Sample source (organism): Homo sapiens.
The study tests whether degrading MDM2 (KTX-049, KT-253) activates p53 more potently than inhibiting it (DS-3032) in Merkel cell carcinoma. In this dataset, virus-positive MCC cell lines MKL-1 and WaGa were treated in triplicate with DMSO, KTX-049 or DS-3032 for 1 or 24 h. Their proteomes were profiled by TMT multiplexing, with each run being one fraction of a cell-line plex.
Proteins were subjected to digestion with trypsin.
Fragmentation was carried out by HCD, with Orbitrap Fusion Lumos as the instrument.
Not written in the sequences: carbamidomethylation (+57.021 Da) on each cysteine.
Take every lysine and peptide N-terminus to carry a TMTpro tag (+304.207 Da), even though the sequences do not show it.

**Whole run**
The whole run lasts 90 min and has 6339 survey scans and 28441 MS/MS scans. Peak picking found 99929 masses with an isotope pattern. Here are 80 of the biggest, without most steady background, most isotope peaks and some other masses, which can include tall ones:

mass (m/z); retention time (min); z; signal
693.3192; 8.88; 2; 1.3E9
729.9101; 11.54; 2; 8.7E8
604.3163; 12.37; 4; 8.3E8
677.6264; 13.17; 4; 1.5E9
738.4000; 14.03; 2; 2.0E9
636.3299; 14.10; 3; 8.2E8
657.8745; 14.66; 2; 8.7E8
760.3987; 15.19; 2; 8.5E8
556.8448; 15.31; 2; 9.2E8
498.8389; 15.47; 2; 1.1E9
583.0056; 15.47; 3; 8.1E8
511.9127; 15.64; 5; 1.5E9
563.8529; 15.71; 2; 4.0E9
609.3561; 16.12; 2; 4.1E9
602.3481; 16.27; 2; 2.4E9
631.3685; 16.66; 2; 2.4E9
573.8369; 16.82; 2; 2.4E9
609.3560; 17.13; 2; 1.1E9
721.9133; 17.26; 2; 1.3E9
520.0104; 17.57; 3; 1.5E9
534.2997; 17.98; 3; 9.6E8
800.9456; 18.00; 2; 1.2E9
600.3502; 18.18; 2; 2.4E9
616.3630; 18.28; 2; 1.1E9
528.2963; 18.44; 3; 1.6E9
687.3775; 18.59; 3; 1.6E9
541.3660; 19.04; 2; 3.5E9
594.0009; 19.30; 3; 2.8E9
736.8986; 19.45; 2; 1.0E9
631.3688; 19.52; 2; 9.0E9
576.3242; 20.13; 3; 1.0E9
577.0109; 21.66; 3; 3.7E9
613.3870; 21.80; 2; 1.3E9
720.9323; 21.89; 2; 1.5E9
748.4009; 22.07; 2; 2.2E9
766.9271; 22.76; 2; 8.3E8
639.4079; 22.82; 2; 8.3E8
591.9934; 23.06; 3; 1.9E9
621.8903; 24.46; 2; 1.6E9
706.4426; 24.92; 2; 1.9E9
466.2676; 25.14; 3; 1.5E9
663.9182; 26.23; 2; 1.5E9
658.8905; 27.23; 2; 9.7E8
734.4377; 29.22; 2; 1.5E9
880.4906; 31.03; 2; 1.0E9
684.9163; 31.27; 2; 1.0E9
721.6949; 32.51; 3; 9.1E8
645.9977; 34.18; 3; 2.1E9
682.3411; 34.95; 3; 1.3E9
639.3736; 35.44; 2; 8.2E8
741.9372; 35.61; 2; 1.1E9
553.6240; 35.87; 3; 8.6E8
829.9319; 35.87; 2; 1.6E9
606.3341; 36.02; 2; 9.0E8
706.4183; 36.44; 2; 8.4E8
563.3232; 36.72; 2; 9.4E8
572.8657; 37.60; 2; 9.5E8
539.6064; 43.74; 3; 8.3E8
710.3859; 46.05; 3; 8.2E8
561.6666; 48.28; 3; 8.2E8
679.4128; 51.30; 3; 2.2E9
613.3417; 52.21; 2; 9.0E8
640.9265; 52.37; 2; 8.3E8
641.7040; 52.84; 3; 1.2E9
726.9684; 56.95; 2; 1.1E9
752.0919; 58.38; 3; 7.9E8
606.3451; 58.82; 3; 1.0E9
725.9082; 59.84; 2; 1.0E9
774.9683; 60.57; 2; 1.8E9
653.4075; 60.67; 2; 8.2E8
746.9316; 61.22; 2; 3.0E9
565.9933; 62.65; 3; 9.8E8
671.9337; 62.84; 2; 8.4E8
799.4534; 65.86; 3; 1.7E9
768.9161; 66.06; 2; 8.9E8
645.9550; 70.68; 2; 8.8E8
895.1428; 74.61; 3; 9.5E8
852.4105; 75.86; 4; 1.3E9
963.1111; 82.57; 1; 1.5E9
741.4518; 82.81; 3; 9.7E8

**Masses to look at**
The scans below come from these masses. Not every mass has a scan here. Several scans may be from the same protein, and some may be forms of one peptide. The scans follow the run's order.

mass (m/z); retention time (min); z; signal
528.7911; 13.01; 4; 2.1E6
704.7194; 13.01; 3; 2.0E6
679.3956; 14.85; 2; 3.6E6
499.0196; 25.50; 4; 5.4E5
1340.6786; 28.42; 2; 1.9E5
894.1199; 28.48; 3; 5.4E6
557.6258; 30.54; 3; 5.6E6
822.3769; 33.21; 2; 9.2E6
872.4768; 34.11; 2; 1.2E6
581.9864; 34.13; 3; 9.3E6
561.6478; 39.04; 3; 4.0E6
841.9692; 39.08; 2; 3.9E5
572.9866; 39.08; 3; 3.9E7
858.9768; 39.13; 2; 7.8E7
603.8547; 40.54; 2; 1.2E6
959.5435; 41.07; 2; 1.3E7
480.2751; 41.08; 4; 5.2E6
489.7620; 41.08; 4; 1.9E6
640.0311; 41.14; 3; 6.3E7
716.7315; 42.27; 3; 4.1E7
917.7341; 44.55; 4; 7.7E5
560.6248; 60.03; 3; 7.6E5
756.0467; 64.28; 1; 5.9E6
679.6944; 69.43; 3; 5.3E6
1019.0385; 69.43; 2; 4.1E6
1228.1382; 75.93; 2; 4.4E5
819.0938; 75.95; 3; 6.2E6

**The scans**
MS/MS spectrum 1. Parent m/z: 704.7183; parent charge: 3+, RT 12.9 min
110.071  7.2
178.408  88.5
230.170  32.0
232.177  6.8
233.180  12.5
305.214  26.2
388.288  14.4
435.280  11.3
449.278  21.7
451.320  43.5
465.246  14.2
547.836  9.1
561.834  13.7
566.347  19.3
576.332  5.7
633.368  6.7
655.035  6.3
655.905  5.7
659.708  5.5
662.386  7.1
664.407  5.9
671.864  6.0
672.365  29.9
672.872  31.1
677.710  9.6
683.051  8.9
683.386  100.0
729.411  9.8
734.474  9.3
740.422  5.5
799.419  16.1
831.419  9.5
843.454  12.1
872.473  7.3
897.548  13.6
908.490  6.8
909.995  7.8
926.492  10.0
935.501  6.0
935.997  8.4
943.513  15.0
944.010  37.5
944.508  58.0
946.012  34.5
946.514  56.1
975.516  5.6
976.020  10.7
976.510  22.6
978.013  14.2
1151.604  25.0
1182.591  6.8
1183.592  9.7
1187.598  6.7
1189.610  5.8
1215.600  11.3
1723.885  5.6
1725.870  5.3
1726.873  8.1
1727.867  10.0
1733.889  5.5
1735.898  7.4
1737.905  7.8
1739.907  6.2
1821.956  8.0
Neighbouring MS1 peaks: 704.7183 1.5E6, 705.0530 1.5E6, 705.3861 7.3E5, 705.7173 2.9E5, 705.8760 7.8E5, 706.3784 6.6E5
Top candidate: CKPQM[+15.9949]NYDK (near certain, 99%)
From: ETS domain-containing transcription factor ERF (ERF, P50548) (or a close relative)
Peaks accounted for: 451.32 y1; 566.35 y2; 729.41 y3; 843.45 y4; 1215.60 y7; 465.25 b1; 897.55 b2; 449.28 b2^2; 561.83 b4^2; 831.42 b8^2; 926.49 y5-64; 1151.60 y7-64; 683.39 p-64^3; 305.21 intact tag

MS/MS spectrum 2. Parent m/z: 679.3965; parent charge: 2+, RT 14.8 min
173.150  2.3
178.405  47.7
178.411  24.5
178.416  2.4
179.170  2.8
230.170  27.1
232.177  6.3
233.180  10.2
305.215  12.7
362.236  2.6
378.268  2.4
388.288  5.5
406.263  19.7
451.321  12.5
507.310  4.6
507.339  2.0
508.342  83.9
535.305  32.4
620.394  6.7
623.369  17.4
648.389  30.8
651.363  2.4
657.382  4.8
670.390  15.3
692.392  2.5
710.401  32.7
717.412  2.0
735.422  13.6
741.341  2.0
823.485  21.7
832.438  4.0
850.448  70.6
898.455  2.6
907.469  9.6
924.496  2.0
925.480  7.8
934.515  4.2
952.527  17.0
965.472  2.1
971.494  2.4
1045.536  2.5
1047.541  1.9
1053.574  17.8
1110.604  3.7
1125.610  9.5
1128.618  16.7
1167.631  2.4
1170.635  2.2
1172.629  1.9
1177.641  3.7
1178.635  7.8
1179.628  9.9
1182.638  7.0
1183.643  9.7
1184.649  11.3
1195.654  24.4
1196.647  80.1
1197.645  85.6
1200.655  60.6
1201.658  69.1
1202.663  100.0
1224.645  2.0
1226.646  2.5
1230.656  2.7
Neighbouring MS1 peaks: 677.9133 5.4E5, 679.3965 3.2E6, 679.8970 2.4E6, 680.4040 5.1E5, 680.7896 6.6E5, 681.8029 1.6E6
Top candidate: TELSDGK (near certain, 99%)
From: Nuclear receptor coactivator 7 (NCOA7, Q8NI08)
Peaks accounted for: 451.32 y1; 508.34 y2; 623.37 y3; 710.40 y4; 823.49 y5; 952.53 y6; 406.26 b1; 535.31 b2; 648.39 b3; 735.42 b4; 850.45 b5; 907.47 b6; 692.39 y4-18; 934.52 y6-18; 717.41 b4-18; 832.44 b5-18; 378.27 a1; 507.31 a2; 620.39 a3; 670.39 p-18^2; 305.22 intact tag

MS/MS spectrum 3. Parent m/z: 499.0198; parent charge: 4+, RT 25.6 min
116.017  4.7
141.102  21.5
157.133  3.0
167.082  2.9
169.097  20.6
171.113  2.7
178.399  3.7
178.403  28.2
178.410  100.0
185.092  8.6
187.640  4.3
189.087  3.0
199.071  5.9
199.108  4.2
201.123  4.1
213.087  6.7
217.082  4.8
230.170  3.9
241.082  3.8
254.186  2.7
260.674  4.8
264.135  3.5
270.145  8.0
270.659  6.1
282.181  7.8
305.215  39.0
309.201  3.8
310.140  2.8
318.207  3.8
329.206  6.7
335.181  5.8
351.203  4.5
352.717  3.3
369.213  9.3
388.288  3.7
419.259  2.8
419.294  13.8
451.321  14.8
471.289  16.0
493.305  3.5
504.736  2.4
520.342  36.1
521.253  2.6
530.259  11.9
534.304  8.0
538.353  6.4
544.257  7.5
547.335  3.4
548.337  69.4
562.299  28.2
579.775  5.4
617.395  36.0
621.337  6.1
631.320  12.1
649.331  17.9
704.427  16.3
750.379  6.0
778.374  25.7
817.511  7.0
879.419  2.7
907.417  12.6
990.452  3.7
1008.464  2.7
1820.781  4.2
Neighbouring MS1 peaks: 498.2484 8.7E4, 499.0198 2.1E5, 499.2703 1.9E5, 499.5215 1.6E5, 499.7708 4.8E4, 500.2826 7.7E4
Top candidate: not identified

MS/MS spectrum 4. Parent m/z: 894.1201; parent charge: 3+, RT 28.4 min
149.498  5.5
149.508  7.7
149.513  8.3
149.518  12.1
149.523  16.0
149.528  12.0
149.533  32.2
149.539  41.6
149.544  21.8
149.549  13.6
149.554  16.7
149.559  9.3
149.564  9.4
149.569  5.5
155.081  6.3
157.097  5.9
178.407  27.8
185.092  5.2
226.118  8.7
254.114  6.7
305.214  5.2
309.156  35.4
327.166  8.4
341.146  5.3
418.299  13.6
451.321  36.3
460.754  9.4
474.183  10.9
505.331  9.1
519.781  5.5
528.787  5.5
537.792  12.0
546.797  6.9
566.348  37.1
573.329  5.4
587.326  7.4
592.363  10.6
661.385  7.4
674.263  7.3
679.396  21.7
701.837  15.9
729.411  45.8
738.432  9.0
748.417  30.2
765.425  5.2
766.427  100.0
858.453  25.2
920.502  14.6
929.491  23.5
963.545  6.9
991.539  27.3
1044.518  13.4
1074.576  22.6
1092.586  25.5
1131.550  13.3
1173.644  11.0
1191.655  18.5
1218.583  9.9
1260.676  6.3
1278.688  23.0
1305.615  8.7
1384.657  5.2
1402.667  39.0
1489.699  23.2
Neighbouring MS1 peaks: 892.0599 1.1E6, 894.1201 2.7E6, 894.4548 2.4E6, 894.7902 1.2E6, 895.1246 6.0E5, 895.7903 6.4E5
Top candidate: LSSSSPGATVSPSSSDAEYDK (near certain, 99%)
From: Nuclear receptor coactivator 7 (NCOA7, Q8NI08)
Peaks accounted for: 451.32 y1; 566.35 y2; 729.41 y3; 858.45 y4; 929.49 y5; 1044.52 y6; 1131.55 y7; 1218.58 y8; 1305.62 y9; 1402.67 y10; 701.84 y10^2; 1489.70 y11; 418.30 b1; 505.33 b2; 592.36 b3; 679.40 b4; 766.43 b5; 920.50 b7; 991.54 b8; 1092.59 b9; 1191.66 b10; 1278.69 b11; 1384.66 y10-18; 661.39 b4-18; 748.42 b5-18; 1074.58 b9-18; 1173.64 b10-18; 1260.68 b11-18; 738.43 a5; 963.55 a8; 155.08 internal PG; 157.10 internal SP-28; 185.09 internal SP; 226.12 internal PGA; 327.17 internal PGAT; 474.18 internal PSSSD; 305.21 intact tag

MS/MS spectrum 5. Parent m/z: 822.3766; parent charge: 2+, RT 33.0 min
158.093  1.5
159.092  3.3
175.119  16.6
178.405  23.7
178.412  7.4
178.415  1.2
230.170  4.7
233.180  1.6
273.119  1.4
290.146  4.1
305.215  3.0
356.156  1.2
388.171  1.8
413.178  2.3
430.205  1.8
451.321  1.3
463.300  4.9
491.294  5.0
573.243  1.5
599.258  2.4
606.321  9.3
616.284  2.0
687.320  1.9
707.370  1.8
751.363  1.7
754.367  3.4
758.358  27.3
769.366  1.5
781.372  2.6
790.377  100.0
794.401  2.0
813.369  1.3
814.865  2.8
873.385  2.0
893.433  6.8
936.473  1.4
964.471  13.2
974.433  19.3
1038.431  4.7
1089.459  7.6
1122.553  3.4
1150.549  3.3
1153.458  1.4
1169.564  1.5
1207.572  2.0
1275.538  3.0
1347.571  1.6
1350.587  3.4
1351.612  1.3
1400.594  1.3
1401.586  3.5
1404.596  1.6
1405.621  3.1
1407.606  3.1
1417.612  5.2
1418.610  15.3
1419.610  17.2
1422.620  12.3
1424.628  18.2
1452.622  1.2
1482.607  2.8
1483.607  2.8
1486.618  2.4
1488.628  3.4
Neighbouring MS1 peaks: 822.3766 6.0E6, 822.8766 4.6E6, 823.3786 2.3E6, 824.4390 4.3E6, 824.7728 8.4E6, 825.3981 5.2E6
Top candidate: WDTDAAWGM[+15.9949]DR (near certain, 99%)
From: ADP-ribosylation factor GTPase-activating protein 2 (ARFGAP2, Q8N6H7)
Peaks accounted for: 175.12 y1; 290.15 y2; 1038.43 y9; 1153.46 y10; 491.29 b1; 606.32 b2; 707.37 b3; 893.43 b5; 964.47 b6; 1150.55 b7; 1207.57 b8; 158.09 y1-17; 273.12 y2-17; 430.21 y4-64; 616.28 y5-64; 687.32 y6-64; 758.36 y7-64; 873.39 y8-64; 974.43 y9-64; 1089.46 y10-64; 463.30 a1; 936.47 a6; 1122.55 a7; 790.38 p-64^2; 813.37 p-18^2; 159.09 immonium W; 305.22 intact tag

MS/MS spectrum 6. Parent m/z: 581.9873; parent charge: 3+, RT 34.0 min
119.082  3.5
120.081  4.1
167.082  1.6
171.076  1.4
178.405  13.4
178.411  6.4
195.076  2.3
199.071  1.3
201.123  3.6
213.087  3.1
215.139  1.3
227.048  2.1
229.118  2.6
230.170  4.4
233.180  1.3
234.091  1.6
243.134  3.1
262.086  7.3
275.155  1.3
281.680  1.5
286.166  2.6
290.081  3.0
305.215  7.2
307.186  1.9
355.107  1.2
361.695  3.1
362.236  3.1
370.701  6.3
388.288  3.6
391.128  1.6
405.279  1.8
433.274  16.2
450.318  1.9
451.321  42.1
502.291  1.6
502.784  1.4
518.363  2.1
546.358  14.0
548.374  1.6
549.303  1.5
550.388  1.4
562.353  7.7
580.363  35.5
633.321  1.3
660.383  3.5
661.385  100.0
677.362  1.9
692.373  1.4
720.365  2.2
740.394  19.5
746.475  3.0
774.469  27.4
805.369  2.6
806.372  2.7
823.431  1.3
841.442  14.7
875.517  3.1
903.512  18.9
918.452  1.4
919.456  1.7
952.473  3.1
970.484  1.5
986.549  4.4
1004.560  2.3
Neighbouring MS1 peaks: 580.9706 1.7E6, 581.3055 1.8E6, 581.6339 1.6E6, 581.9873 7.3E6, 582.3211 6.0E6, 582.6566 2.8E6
Top candidate: GALDLETCEK (near certain, 99%)
From: Nuclear receptor coactivator 7 (NCOA7, Q8NI08)
Peaks accounted for: 451.32 y1; 580.36 y2; 740.39 y3; 370.70 y3^2; 841.44 y4; 970.48 y5; 362.24 b1; 433.27 b2; 546.36 b3; 661.39 b4; 774.47 b5; 903.51 b6; 1004.56 b7; 562.35 y2-18; 281.68 y2-18^2; 361.70 y3-18^2; 823.43 y4-18; 952.47 y5-18; 986.55 b7-18; 405.28 a2; 518.36 a3; 746.48 a5; 875.52 a6; 201.12 internal LD-28; 215.14 internal LE-28; 229.12 internal LD; 234.09 internal TC-28; 243.13 internal LE; 262.09 internal TC; 290.08 internal CE; 391.13 internal ETC; 305.22 intact tag

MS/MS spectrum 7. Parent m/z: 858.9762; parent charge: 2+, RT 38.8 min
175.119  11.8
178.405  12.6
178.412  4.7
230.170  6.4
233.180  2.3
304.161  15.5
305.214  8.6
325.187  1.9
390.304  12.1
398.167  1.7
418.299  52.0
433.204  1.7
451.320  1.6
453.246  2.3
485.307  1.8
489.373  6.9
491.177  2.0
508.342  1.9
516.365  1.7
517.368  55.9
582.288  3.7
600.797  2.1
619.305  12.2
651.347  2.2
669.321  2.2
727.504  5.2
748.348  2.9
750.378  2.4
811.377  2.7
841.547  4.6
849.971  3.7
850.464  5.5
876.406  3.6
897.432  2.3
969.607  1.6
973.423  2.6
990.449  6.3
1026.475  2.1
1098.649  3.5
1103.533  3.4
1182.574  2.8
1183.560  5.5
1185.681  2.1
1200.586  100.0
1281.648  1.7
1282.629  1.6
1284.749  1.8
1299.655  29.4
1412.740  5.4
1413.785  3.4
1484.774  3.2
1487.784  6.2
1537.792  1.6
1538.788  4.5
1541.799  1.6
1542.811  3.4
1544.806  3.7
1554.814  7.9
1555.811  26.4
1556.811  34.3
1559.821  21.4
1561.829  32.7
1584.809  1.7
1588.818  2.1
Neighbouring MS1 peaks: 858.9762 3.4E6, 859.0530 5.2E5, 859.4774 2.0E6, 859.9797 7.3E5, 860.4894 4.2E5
Top candidate: LVPLNQESVEER (near certain, 99%)
From: Nuclear pore complex protein Nup93 (NUP93, Q8N1F7)
Peaks accounted for: 175.12 y1; 304.16 y2; 433.20 y3; 619.31 y5; 748.35 y6; 876.41 y7; 990.45 y8; 1103.53 y9; 1200.59 y10; 600.80 y10^2; 1299.66 y11; 418.30 b1; 517.37 b2; 727.50 b4; 841.55 b5; 969.61 b6; 1098.65 b7; 1185.68 b8; 1284.75 b9; 1413.79 b10; 973.42 y8-17; 1182.57 y10-18; 1183.56 y10-17; 1281.65 y11-18; 1282.63 y11-17; 390.30 a1; 489.37 a2; 849.97 p-18^2; 850.46 p-17^2; 325.19 internal PLN; 453.25 internal PLNQ; 582.29 internal PLNQE; 669.32 internal PLNQES; 305.21 intact tag

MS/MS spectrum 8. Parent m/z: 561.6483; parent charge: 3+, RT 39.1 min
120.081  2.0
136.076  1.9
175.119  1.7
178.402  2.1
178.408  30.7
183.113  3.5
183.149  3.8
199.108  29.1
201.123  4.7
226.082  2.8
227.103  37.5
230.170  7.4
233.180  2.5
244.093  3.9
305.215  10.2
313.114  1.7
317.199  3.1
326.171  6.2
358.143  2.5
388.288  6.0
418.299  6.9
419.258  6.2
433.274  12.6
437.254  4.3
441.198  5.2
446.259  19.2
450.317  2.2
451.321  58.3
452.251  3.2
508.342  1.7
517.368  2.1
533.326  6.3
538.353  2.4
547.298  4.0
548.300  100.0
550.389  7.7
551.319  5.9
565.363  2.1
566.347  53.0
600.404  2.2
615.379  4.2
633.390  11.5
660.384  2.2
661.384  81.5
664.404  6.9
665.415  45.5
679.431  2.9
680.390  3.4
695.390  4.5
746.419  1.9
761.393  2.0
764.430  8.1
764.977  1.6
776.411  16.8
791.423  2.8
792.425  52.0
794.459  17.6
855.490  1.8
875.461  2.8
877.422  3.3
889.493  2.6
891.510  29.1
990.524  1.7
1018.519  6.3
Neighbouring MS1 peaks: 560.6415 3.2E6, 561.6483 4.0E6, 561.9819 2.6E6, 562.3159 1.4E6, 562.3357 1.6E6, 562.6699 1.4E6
Top candidate: QDIMPEVDK (near certain, 99%)
From: Nuclear receptor coactivator 7 (NCOA7, Q8NI08)
Peaks accounted for: 451.32 y1; 566.35 y2; 665.42 y3; 794.46 y4; 891.51 y5; 446.26 y5^2; 433.27 b1; 548.30 b2; 661.38 b3; 792.43 b4; 1018.52 b6; 437.25 y5-18^2; 633.39 a3; 764.43 a4; 990.52 a6; 199.11 internal PE-28; 227.10 internal PE; 326.17 internal PEV; 358.14 internal MPE; 441.20 internal PEVD; 305.22 intact tag

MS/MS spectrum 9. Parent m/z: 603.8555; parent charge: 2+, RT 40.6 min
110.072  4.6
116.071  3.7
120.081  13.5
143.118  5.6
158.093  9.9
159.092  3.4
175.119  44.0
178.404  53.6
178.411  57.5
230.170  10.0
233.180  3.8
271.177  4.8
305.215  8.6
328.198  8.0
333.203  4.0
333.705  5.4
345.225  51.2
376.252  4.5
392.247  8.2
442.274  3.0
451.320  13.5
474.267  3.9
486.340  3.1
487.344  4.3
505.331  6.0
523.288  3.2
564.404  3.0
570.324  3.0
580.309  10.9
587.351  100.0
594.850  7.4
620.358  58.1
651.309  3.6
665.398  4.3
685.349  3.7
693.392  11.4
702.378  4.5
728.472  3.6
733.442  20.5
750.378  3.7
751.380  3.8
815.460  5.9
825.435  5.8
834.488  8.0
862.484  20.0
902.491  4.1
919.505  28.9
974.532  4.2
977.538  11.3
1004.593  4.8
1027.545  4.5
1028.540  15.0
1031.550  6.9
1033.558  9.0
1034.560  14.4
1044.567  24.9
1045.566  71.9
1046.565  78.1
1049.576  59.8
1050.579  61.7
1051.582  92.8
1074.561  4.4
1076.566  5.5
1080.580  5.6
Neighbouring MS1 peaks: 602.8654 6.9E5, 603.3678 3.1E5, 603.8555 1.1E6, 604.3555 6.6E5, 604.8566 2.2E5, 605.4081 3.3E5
Top candidate: SLDLEGLR (near certain, 99%)
From: Integrator complex assembly factor BRAT1 (BRAT1, Q6PJG6)
Peaks accounted for: 175.12 y1; 345.23 y3; 474.27 y4; 587.35 y5; 702.38 y6; 815.46 y7; 392.25 b1; 505.33 b2; 620.36 b3; 733.44 b4; 862.48 b5; 919.51 b6; 158.09 y1-17; 271.18 y2-17; 328.20 y3-17; 570.32 y5-17; 685.35 y6-17; 834.49 a5; 594.85 p-18^2; 305.22 intact tag

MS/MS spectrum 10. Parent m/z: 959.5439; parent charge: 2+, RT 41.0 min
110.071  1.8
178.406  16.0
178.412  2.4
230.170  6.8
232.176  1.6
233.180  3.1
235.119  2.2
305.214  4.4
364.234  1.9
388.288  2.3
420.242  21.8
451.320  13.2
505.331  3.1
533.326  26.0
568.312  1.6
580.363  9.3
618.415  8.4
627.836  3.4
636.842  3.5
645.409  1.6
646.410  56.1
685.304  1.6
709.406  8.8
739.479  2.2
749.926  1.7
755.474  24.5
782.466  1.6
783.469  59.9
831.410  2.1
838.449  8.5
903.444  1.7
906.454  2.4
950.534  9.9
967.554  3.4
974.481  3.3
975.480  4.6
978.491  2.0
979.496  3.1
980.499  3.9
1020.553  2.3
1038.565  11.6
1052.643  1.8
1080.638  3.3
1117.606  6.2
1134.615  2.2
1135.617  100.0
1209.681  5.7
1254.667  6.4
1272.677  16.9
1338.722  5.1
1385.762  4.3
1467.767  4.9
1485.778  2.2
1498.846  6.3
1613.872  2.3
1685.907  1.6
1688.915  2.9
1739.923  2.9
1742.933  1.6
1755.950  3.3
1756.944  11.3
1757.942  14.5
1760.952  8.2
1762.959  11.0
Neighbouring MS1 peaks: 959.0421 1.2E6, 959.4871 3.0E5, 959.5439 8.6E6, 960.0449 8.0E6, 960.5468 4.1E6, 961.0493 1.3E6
Top candidate: DLLHPSLEEEK (near certain, 99%)
From: Ribosomal protein eS27-like (RPS27L, Q71UM5)
Peaks accounted for: 451.32 y1; 580.36 y2; 709.41 y3; 838.45 y4; 1038.57 y6; 1135.62 y7; 568.31 y7^2; 1272.68 y8; 636.84 y8^2; 1385.76 y9; 1498.85 y10; 749.93 y10^2; 420.24 b1; 533.33 b2; 646.41 b3; 783.47 b4; 967.55 b6; 1080.64 b7; 1209.68 b8; 1338.72 b9; 1467.77 b10; 1020.55 y6-18; 1117.61 y7-18; 1254.67 y8-18; 627.84 y8-18^2; 505.33 a2; 618.42 a3; 755.47 a4; 1052.64 a7; 950.53 p-18^2; 235.12 internal HP; 364.23 internal LLH; 685.30 internal PSLEEE; 110.07 immonium H; 305.21 intact tag

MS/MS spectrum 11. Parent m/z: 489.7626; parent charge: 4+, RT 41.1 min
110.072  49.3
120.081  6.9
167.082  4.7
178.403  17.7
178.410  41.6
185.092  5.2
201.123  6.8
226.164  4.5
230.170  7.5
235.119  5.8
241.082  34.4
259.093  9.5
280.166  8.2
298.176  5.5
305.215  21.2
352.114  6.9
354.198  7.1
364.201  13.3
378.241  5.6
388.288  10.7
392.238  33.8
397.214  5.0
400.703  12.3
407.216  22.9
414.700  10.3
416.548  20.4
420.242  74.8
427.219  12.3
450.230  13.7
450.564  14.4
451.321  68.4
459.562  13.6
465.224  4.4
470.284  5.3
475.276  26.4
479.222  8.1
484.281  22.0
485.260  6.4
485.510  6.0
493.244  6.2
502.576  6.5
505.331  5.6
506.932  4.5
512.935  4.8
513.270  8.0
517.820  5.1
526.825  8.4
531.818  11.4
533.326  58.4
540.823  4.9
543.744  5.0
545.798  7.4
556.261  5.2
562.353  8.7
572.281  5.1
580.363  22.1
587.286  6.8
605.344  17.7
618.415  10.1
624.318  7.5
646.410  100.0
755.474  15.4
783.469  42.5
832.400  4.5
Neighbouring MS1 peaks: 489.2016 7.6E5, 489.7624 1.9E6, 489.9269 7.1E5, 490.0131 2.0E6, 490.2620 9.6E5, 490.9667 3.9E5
Relative to scan 10, this peptide measures about 37.95 Da heavier. Shared peaks include that scan's b1, b2, b3, b4, y1 and y2. Moved by the same mass, divided by the ion's charge: scan 10's y7^2 to 587.29.
Top candidate: DLLHPSLEEEK with a calcium ion in place of two protons (+37.947 Da); the site is not settled (very likely, 90%)
From: Ribosomal protein eS27-like (RPS27L, Q71UM5)
Peaks accounted for: 451.32 y1; 226.16 y1^2; 580.36 y2; 587.29 y7^2; 512.94 y10^3; 420.24 b1; 533.33 b2; 646.41 b3; 783.47 b4; 392.24 b4^2; 484.28 b6^2; 540.82 b7^2; 624.32 b8^2; 562.35 y2-18; 475.28 b6-18^2; 531.82 b7-18^2; 505.33 a2; 618.42 a3; 755.47 a4; 485.26 p-18^4; 485.51 p-17^4; 167.08 internal PS-18; 185.09 internal PS; 201.12 internal SL; 235.12 internal HP; 241.08 internal EE-18; 259.09 internal EE; 280.17 internal PSL-18; 298.18 internal PSL; 110.07 immonium H; 305.22 intact tag; 513.27 y10^3 iso1

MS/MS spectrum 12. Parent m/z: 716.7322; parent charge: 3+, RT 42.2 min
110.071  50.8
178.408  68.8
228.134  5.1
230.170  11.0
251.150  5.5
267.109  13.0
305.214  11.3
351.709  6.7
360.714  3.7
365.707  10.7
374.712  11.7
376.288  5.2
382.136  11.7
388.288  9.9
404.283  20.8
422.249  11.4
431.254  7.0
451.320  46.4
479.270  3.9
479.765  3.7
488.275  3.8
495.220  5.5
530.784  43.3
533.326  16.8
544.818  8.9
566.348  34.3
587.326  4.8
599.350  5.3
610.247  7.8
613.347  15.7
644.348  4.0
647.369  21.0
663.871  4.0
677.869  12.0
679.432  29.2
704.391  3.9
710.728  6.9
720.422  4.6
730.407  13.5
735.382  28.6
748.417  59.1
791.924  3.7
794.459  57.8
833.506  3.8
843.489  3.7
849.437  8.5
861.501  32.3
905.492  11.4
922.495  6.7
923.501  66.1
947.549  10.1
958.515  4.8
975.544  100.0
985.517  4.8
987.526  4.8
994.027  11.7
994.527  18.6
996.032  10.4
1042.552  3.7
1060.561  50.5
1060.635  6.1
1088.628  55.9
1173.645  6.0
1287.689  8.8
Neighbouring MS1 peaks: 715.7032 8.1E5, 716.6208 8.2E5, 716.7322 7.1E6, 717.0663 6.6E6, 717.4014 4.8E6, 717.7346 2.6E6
Top candidate: VENTLNIHEDLDK (near certain, 99%)
From: Nuclear receptor coactivator 7 (NCOA7, Q8NI08)
Peaks accounted for: 451.32 y1; 566.35 y2; 679.43 y3; 794.46 y4; 923.50 y5; 1060.56 y6; 530.78 y6^2; 1173.65 y7; 587.33 y7^2; 1287.69 y8; 644.35 y8^2; 404.28 b1; 533.33 b2; 647.37 b3; 748.42 b4; 861.50 b5; 975.54 b6; 1088.63 b7; 613.35 b8^2; 677.87 b9^2; 735.38 b10^2; 791.92 b11^2; 849.44 b12^2; 905.49 y5-18; 1042.55 y6-18; 730.41 b4-18; 843.49 b5-18; 958.52 b6-17; 376.29 a1; 720.42 a4; 833.51 a5; 947.55 a6; 1060.64 a7; 710.73 p-18^3; 228.13 internal LN; 251.15 internal IH; 267.11 internal HE; 382.14 internal HED; 495.22 internal IHED; 110.07 immonium H; 305.21 intact tag

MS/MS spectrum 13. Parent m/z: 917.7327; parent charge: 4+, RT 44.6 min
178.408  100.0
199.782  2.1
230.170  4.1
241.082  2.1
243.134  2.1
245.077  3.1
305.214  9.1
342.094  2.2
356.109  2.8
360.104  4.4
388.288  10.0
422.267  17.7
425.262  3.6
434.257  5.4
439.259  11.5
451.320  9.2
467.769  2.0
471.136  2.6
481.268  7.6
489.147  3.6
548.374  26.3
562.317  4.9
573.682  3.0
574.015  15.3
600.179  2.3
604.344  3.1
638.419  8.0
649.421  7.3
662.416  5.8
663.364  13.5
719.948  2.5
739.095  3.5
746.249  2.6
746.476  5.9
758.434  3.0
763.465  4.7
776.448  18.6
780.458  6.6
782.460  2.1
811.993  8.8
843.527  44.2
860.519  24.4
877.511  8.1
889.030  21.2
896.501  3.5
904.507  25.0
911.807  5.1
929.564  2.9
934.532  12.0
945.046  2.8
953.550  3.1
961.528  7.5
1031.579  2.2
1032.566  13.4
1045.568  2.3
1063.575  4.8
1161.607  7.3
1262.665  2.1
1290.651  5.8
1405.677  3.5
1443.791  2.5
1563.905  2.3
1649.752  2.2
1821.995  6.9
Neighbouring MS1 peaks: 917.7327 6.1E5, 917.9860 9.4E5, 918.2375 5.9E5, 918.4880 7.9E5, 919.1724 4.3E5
Top candidate: EQTLQGAEEDEDLEGPPSYKPPTPK (near certain, 99%)
From: Nectin-2 (NECTIN2, Q92692)
Peaks accounted for: 451.32 y1; 548.37 y2; 649.42 y3; 746.48 y4; 843.53 y5; 422.27 y5^2; 638.42 y6^2; 719.95 y7^2; 763.47 y8^2; 811.99 y9^2; 860.52 y10^2; 574.02 y10^3; 889.03 y11^2; 953.55 y12^2; 434.26 b1; 562.32 b2; 663.36 b3; 776.45 b4; 904.51 b5; 961.53 b6; 1032.57 b7; 1161.61 b8; 1290.65 b9; 1405.68 b10; 1649.75 b12; 945.05 y12-17^2; 758.43 b4-18; 243.13 internal LE; 245.08 internal ED; 342.09 internal DED-18; 360.10 internal DED; 489.15 internal EDED; 780.46 internal PSYK; 877.51 internal PPSYK; 305.21 intact tag

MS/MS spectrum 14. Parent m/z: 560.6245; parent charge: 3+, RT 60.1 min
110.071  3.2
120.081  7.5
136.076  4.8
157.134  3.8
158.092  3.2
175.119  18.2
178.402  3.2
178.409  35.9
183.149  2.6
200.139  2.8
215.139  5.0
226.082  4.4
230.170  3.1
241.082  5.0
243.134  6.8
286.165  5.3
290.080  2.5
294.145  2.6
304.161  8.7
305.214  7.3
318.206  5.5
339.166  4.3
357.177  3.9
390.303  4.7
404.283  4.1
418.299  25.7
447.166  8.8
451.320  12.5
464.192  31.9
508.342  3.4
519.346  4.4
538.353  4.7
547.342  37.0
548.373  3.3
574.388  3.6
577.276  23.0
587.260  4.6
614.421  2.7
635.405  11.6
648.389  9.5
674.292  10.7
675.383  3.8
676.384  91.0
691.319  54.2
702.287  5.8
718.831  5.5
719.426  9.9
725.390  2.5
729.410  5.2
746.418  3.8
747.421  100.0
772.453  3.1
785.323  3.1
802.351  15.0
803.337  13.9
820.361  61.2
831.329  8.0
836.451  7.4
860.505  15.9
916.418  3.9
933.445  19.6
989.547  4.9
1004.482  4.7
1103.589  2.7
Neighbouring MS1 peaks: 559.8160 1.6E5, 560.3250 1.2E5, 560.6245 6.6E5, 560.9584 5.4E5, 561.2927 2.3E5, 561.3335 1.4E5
Top candidate: LEEALENLCER (near certain, 99%)
From: Protein canopy homolog 4 (CNPY4, Q8N129)
Peaks accounted for: 175.12 y1; 304.16 y2; 464.19 y3; 577.28 y4; 691.32 y5; 820.36 y6; 933.45 y7; 1004.48 y8; 418.30 b1; 547.34 b2; 676.38 b3; 747.42 b4; 860.51 b5; 989.55 b6; 1103.59 b7; 158.09 y1-17; 447.17 y3-17; 674.29 y5-17; 802.35 y6-18; 803.34 y6-17; 916.42 y7-17; 729.41 b4-18; 390.30 a1; 519.35 a2; 648.39 a3; 719.43 a4; 215.14 internal LE-28; 243.13 internal LE; 290.08 internal CE; 339.17 internal LEN-18; 357.18 internal LEN; 305.21 intact tag

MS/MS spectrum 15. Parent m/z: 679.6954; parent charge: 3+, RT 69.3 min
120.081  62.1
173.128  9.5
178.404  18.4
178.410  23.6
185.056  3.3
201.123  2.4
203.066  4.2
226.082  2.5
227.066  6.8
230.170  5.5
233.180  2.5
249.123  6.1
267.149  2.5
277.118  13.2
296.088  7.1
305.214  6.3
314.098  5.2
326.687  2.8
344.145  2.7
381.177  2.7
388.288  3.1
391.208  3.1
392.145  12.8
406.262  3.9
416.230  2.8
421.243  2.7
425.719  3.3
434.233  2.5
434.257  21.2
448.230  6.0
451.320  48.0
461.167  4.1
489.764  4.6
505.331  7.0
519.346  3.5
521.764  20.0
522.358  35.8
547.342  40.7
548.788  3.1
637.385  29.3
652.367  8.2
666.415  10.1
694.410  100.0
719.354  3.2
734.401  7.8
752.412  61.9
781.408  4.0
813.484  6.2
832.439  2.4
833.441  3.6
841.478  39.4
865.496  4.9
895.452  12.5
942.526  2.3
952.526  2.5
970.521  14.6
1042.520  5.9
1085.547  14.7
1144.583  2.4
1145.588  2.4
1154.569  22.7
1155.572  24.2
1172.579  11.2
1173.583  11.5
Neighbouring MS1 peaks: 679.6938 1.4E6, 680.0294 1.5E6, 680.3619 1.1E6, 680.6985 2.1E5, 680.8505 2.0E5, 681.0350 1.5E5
Top candidate: ELFFEDSIDDAK (near certain, 99%)
From: CCR4-NOT transcription complex subunit 8 (CNOT8, Q9UFF9)
Peaks accounted for: 451.32 y1; 522.36 y2; 637.39 y3; 752.41 y4; 865.50 y5; 952.53 y6; 434.26 b1; 547.34 b2; 694.41 b3; 841.48 b4; 970.52 b5; 1085.55 b6; 1172.58 b7; 505.33 y2-17; 734.40 y4-18; 1154.57 b7-18; 406.26 a1; 519.35 a2; 666.42 a3; 813.48 a4; 942.53 a5; 1144.58 a7; 173.13 internal SI-28; 185.06 internal DS-18; 201.12 internal SI; 203.07 internal DS; 249.12 internal FE-28; 277.12 internal FE; 344.15 internal IDD; 392.15 internal FED; 120.08 immonium F; 305.21 intact tag; 1145.59 a7 iso1; 1155.57 b7-18 iso1; 1173.58 b7 iso1

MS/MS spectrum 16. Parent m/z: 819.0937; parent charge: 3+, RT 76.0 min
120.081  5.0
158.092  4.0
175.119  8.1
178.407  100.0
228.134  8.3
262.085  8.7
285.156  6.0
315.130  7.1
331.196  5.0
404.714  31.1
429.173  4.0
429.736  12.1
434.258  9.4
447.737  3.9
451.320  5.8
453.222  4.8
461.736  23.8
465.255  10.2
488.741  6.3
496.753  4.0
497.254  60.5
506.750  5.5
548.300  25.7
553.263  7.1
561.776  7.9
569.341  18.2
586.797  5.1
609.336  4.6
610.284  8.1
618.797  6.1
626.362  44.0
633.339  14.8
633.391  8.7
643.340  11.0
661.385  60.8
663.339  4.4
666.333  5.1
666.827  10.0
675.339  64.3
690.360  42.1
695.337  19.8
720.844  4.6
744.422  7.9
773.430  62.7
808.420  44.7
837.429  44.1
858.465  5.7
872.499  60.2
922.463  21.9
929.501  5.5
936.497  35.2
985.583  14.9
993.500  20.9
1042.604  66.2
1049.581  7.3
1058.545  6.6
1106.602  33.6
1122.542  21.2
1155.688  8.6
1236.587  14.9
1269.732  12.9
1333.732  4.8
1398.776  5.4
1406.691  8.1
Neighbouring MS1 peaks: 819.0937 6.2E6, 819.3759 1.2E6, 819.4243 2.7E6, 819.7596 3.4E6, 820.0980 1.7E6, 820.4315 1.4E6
Top candidate: ENLM[+15.9949]NAENLGIVFGPTLM[+15.9949]R (near certain, 99%)
From: N-chimaerin (CHN1, P15882)
Peaks accounted for: 175.12 y1; 633.34 y5; 690.36 y6; 837.43 y7; 936.50 y8; 1049.58 y9; 1106.60 y10; 1333.73 y12; 434.26 b1; 548.30 b2; 661.39 b3; 808.42 b4; 922.46 b5; 993.50 b6; 1122.54 b7; 1236.59 b8; 1406.69 b10; 158.09 y1-17; 569.34 y5-64; 626.36 y6-64; 773.43 y7-64; 872.50 y8-64; 985.58 y9-64; 1042.60 y10-64; 1155.69 y11-64; 1269.73 y12-64; 1398.78 y13-64; 744.42 b4-64; 858.47 b5-64; 929.50 b6-64; 1058.55 b7-64; 633.39 a3; 285.16 internal NLG; 315.13 internal NAE; 429.17 internal NAEN; 120.08 immonium F

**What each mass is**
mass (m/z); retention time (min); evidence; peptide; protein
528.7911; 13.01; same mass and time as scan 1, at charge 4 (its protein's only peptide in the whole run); CKPQM[+15.9949]NYDK; ERF (or a close relative) (rests on one peptide)
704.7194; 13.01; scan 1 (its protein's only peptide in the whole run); CKPQM[+15.9949]NYDK; ERF (or a close relative) (rests on one peptide)
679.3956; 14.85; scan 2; TELSDGK; NCOA7
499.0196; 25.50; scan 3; unassigned; -
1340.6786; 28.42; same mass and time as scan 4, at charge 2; LSSSSPGATVSPSSSDAEYDK; NCOA7
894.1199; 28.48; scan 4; LSSSSPGATVSPSSSDAEYDK; NCOA7
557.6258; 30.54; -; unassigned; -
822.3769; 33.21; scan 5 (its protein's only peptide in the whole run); WDTDAAWGM[+15.9949]DR; ARFGAP2 (rests on one peptide)
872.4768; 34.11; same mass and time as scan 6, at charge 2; GALDLETCEK; NCOA7
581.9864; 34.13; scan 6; GALDLETCEK; NCOA7
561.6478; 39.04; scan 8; QDIMPEVDK; NCOA7
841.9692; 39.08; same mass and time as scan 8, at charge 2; QDIMPEVDK; NCOA7
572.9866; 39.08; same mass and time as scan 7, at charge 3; LVPLNQESVEER; NUP93
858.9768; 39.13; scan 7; LVPLNQESVEER; NUP93
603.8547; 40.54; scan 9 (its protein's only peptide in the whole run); SLDLEGLR; BRAT1 (rests on one peptide)
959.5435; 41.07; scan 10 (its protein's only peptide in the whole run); DLLHPSLEEEK; RPS27L (rests on one peptide)
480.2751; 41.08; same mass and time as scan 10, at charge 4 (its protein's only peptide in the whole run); DLLHPSLEEEK; RPS27L (rests on one peptide)
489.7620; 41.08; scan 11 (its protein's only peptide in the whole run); DLLHPSLEEEK with a calcium ion in place of two protons (+37.947 Da); the site is not settled; RPS27L (rests on one peptide)
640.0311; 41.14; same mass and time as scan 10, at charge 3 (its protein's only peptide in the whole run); DLLHPSLEEEK; RPS27L (rests on one peptide)
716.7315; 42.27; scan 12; VENTLNIHEDLDK; NCOA7
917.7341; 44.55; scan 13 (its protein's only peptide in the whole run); EQTLQGAEEDEDLEGPPSYKPPTPK; NECTIN2 (rests on one peptide)
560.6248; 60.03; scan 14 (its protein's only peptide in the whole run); LEEALENLCER; CNPY4 (rests on one peptide)
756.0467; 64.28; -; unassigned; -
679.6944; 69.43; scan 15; ELFFEDSIDDAK; CNOT8
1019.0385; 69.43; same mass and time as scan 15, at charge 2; ELFFEDSIDDAK; CNOT8
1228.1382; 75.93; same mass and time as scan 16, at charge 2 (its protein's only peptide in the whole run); ENLM[+15.9949]NAENLGIVFGPTLM[+15.9949]R; CHN1 (rests on one peptide)
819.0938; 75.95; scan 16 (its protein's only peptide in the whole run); ENLM[+15.9949]NAENLGIVFGPTLM[+15.9949]R; CHN1 (rests on one peptide)

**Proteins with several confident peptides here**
- Scans 2, 4, 6, 8 and 12: 5 peptides of Nuclear receptor coactivator 7 (NCOA7, Q8NI08). These scans cover residues 169-189, 480-498, 507-519 and 543-549 of its 942 residues.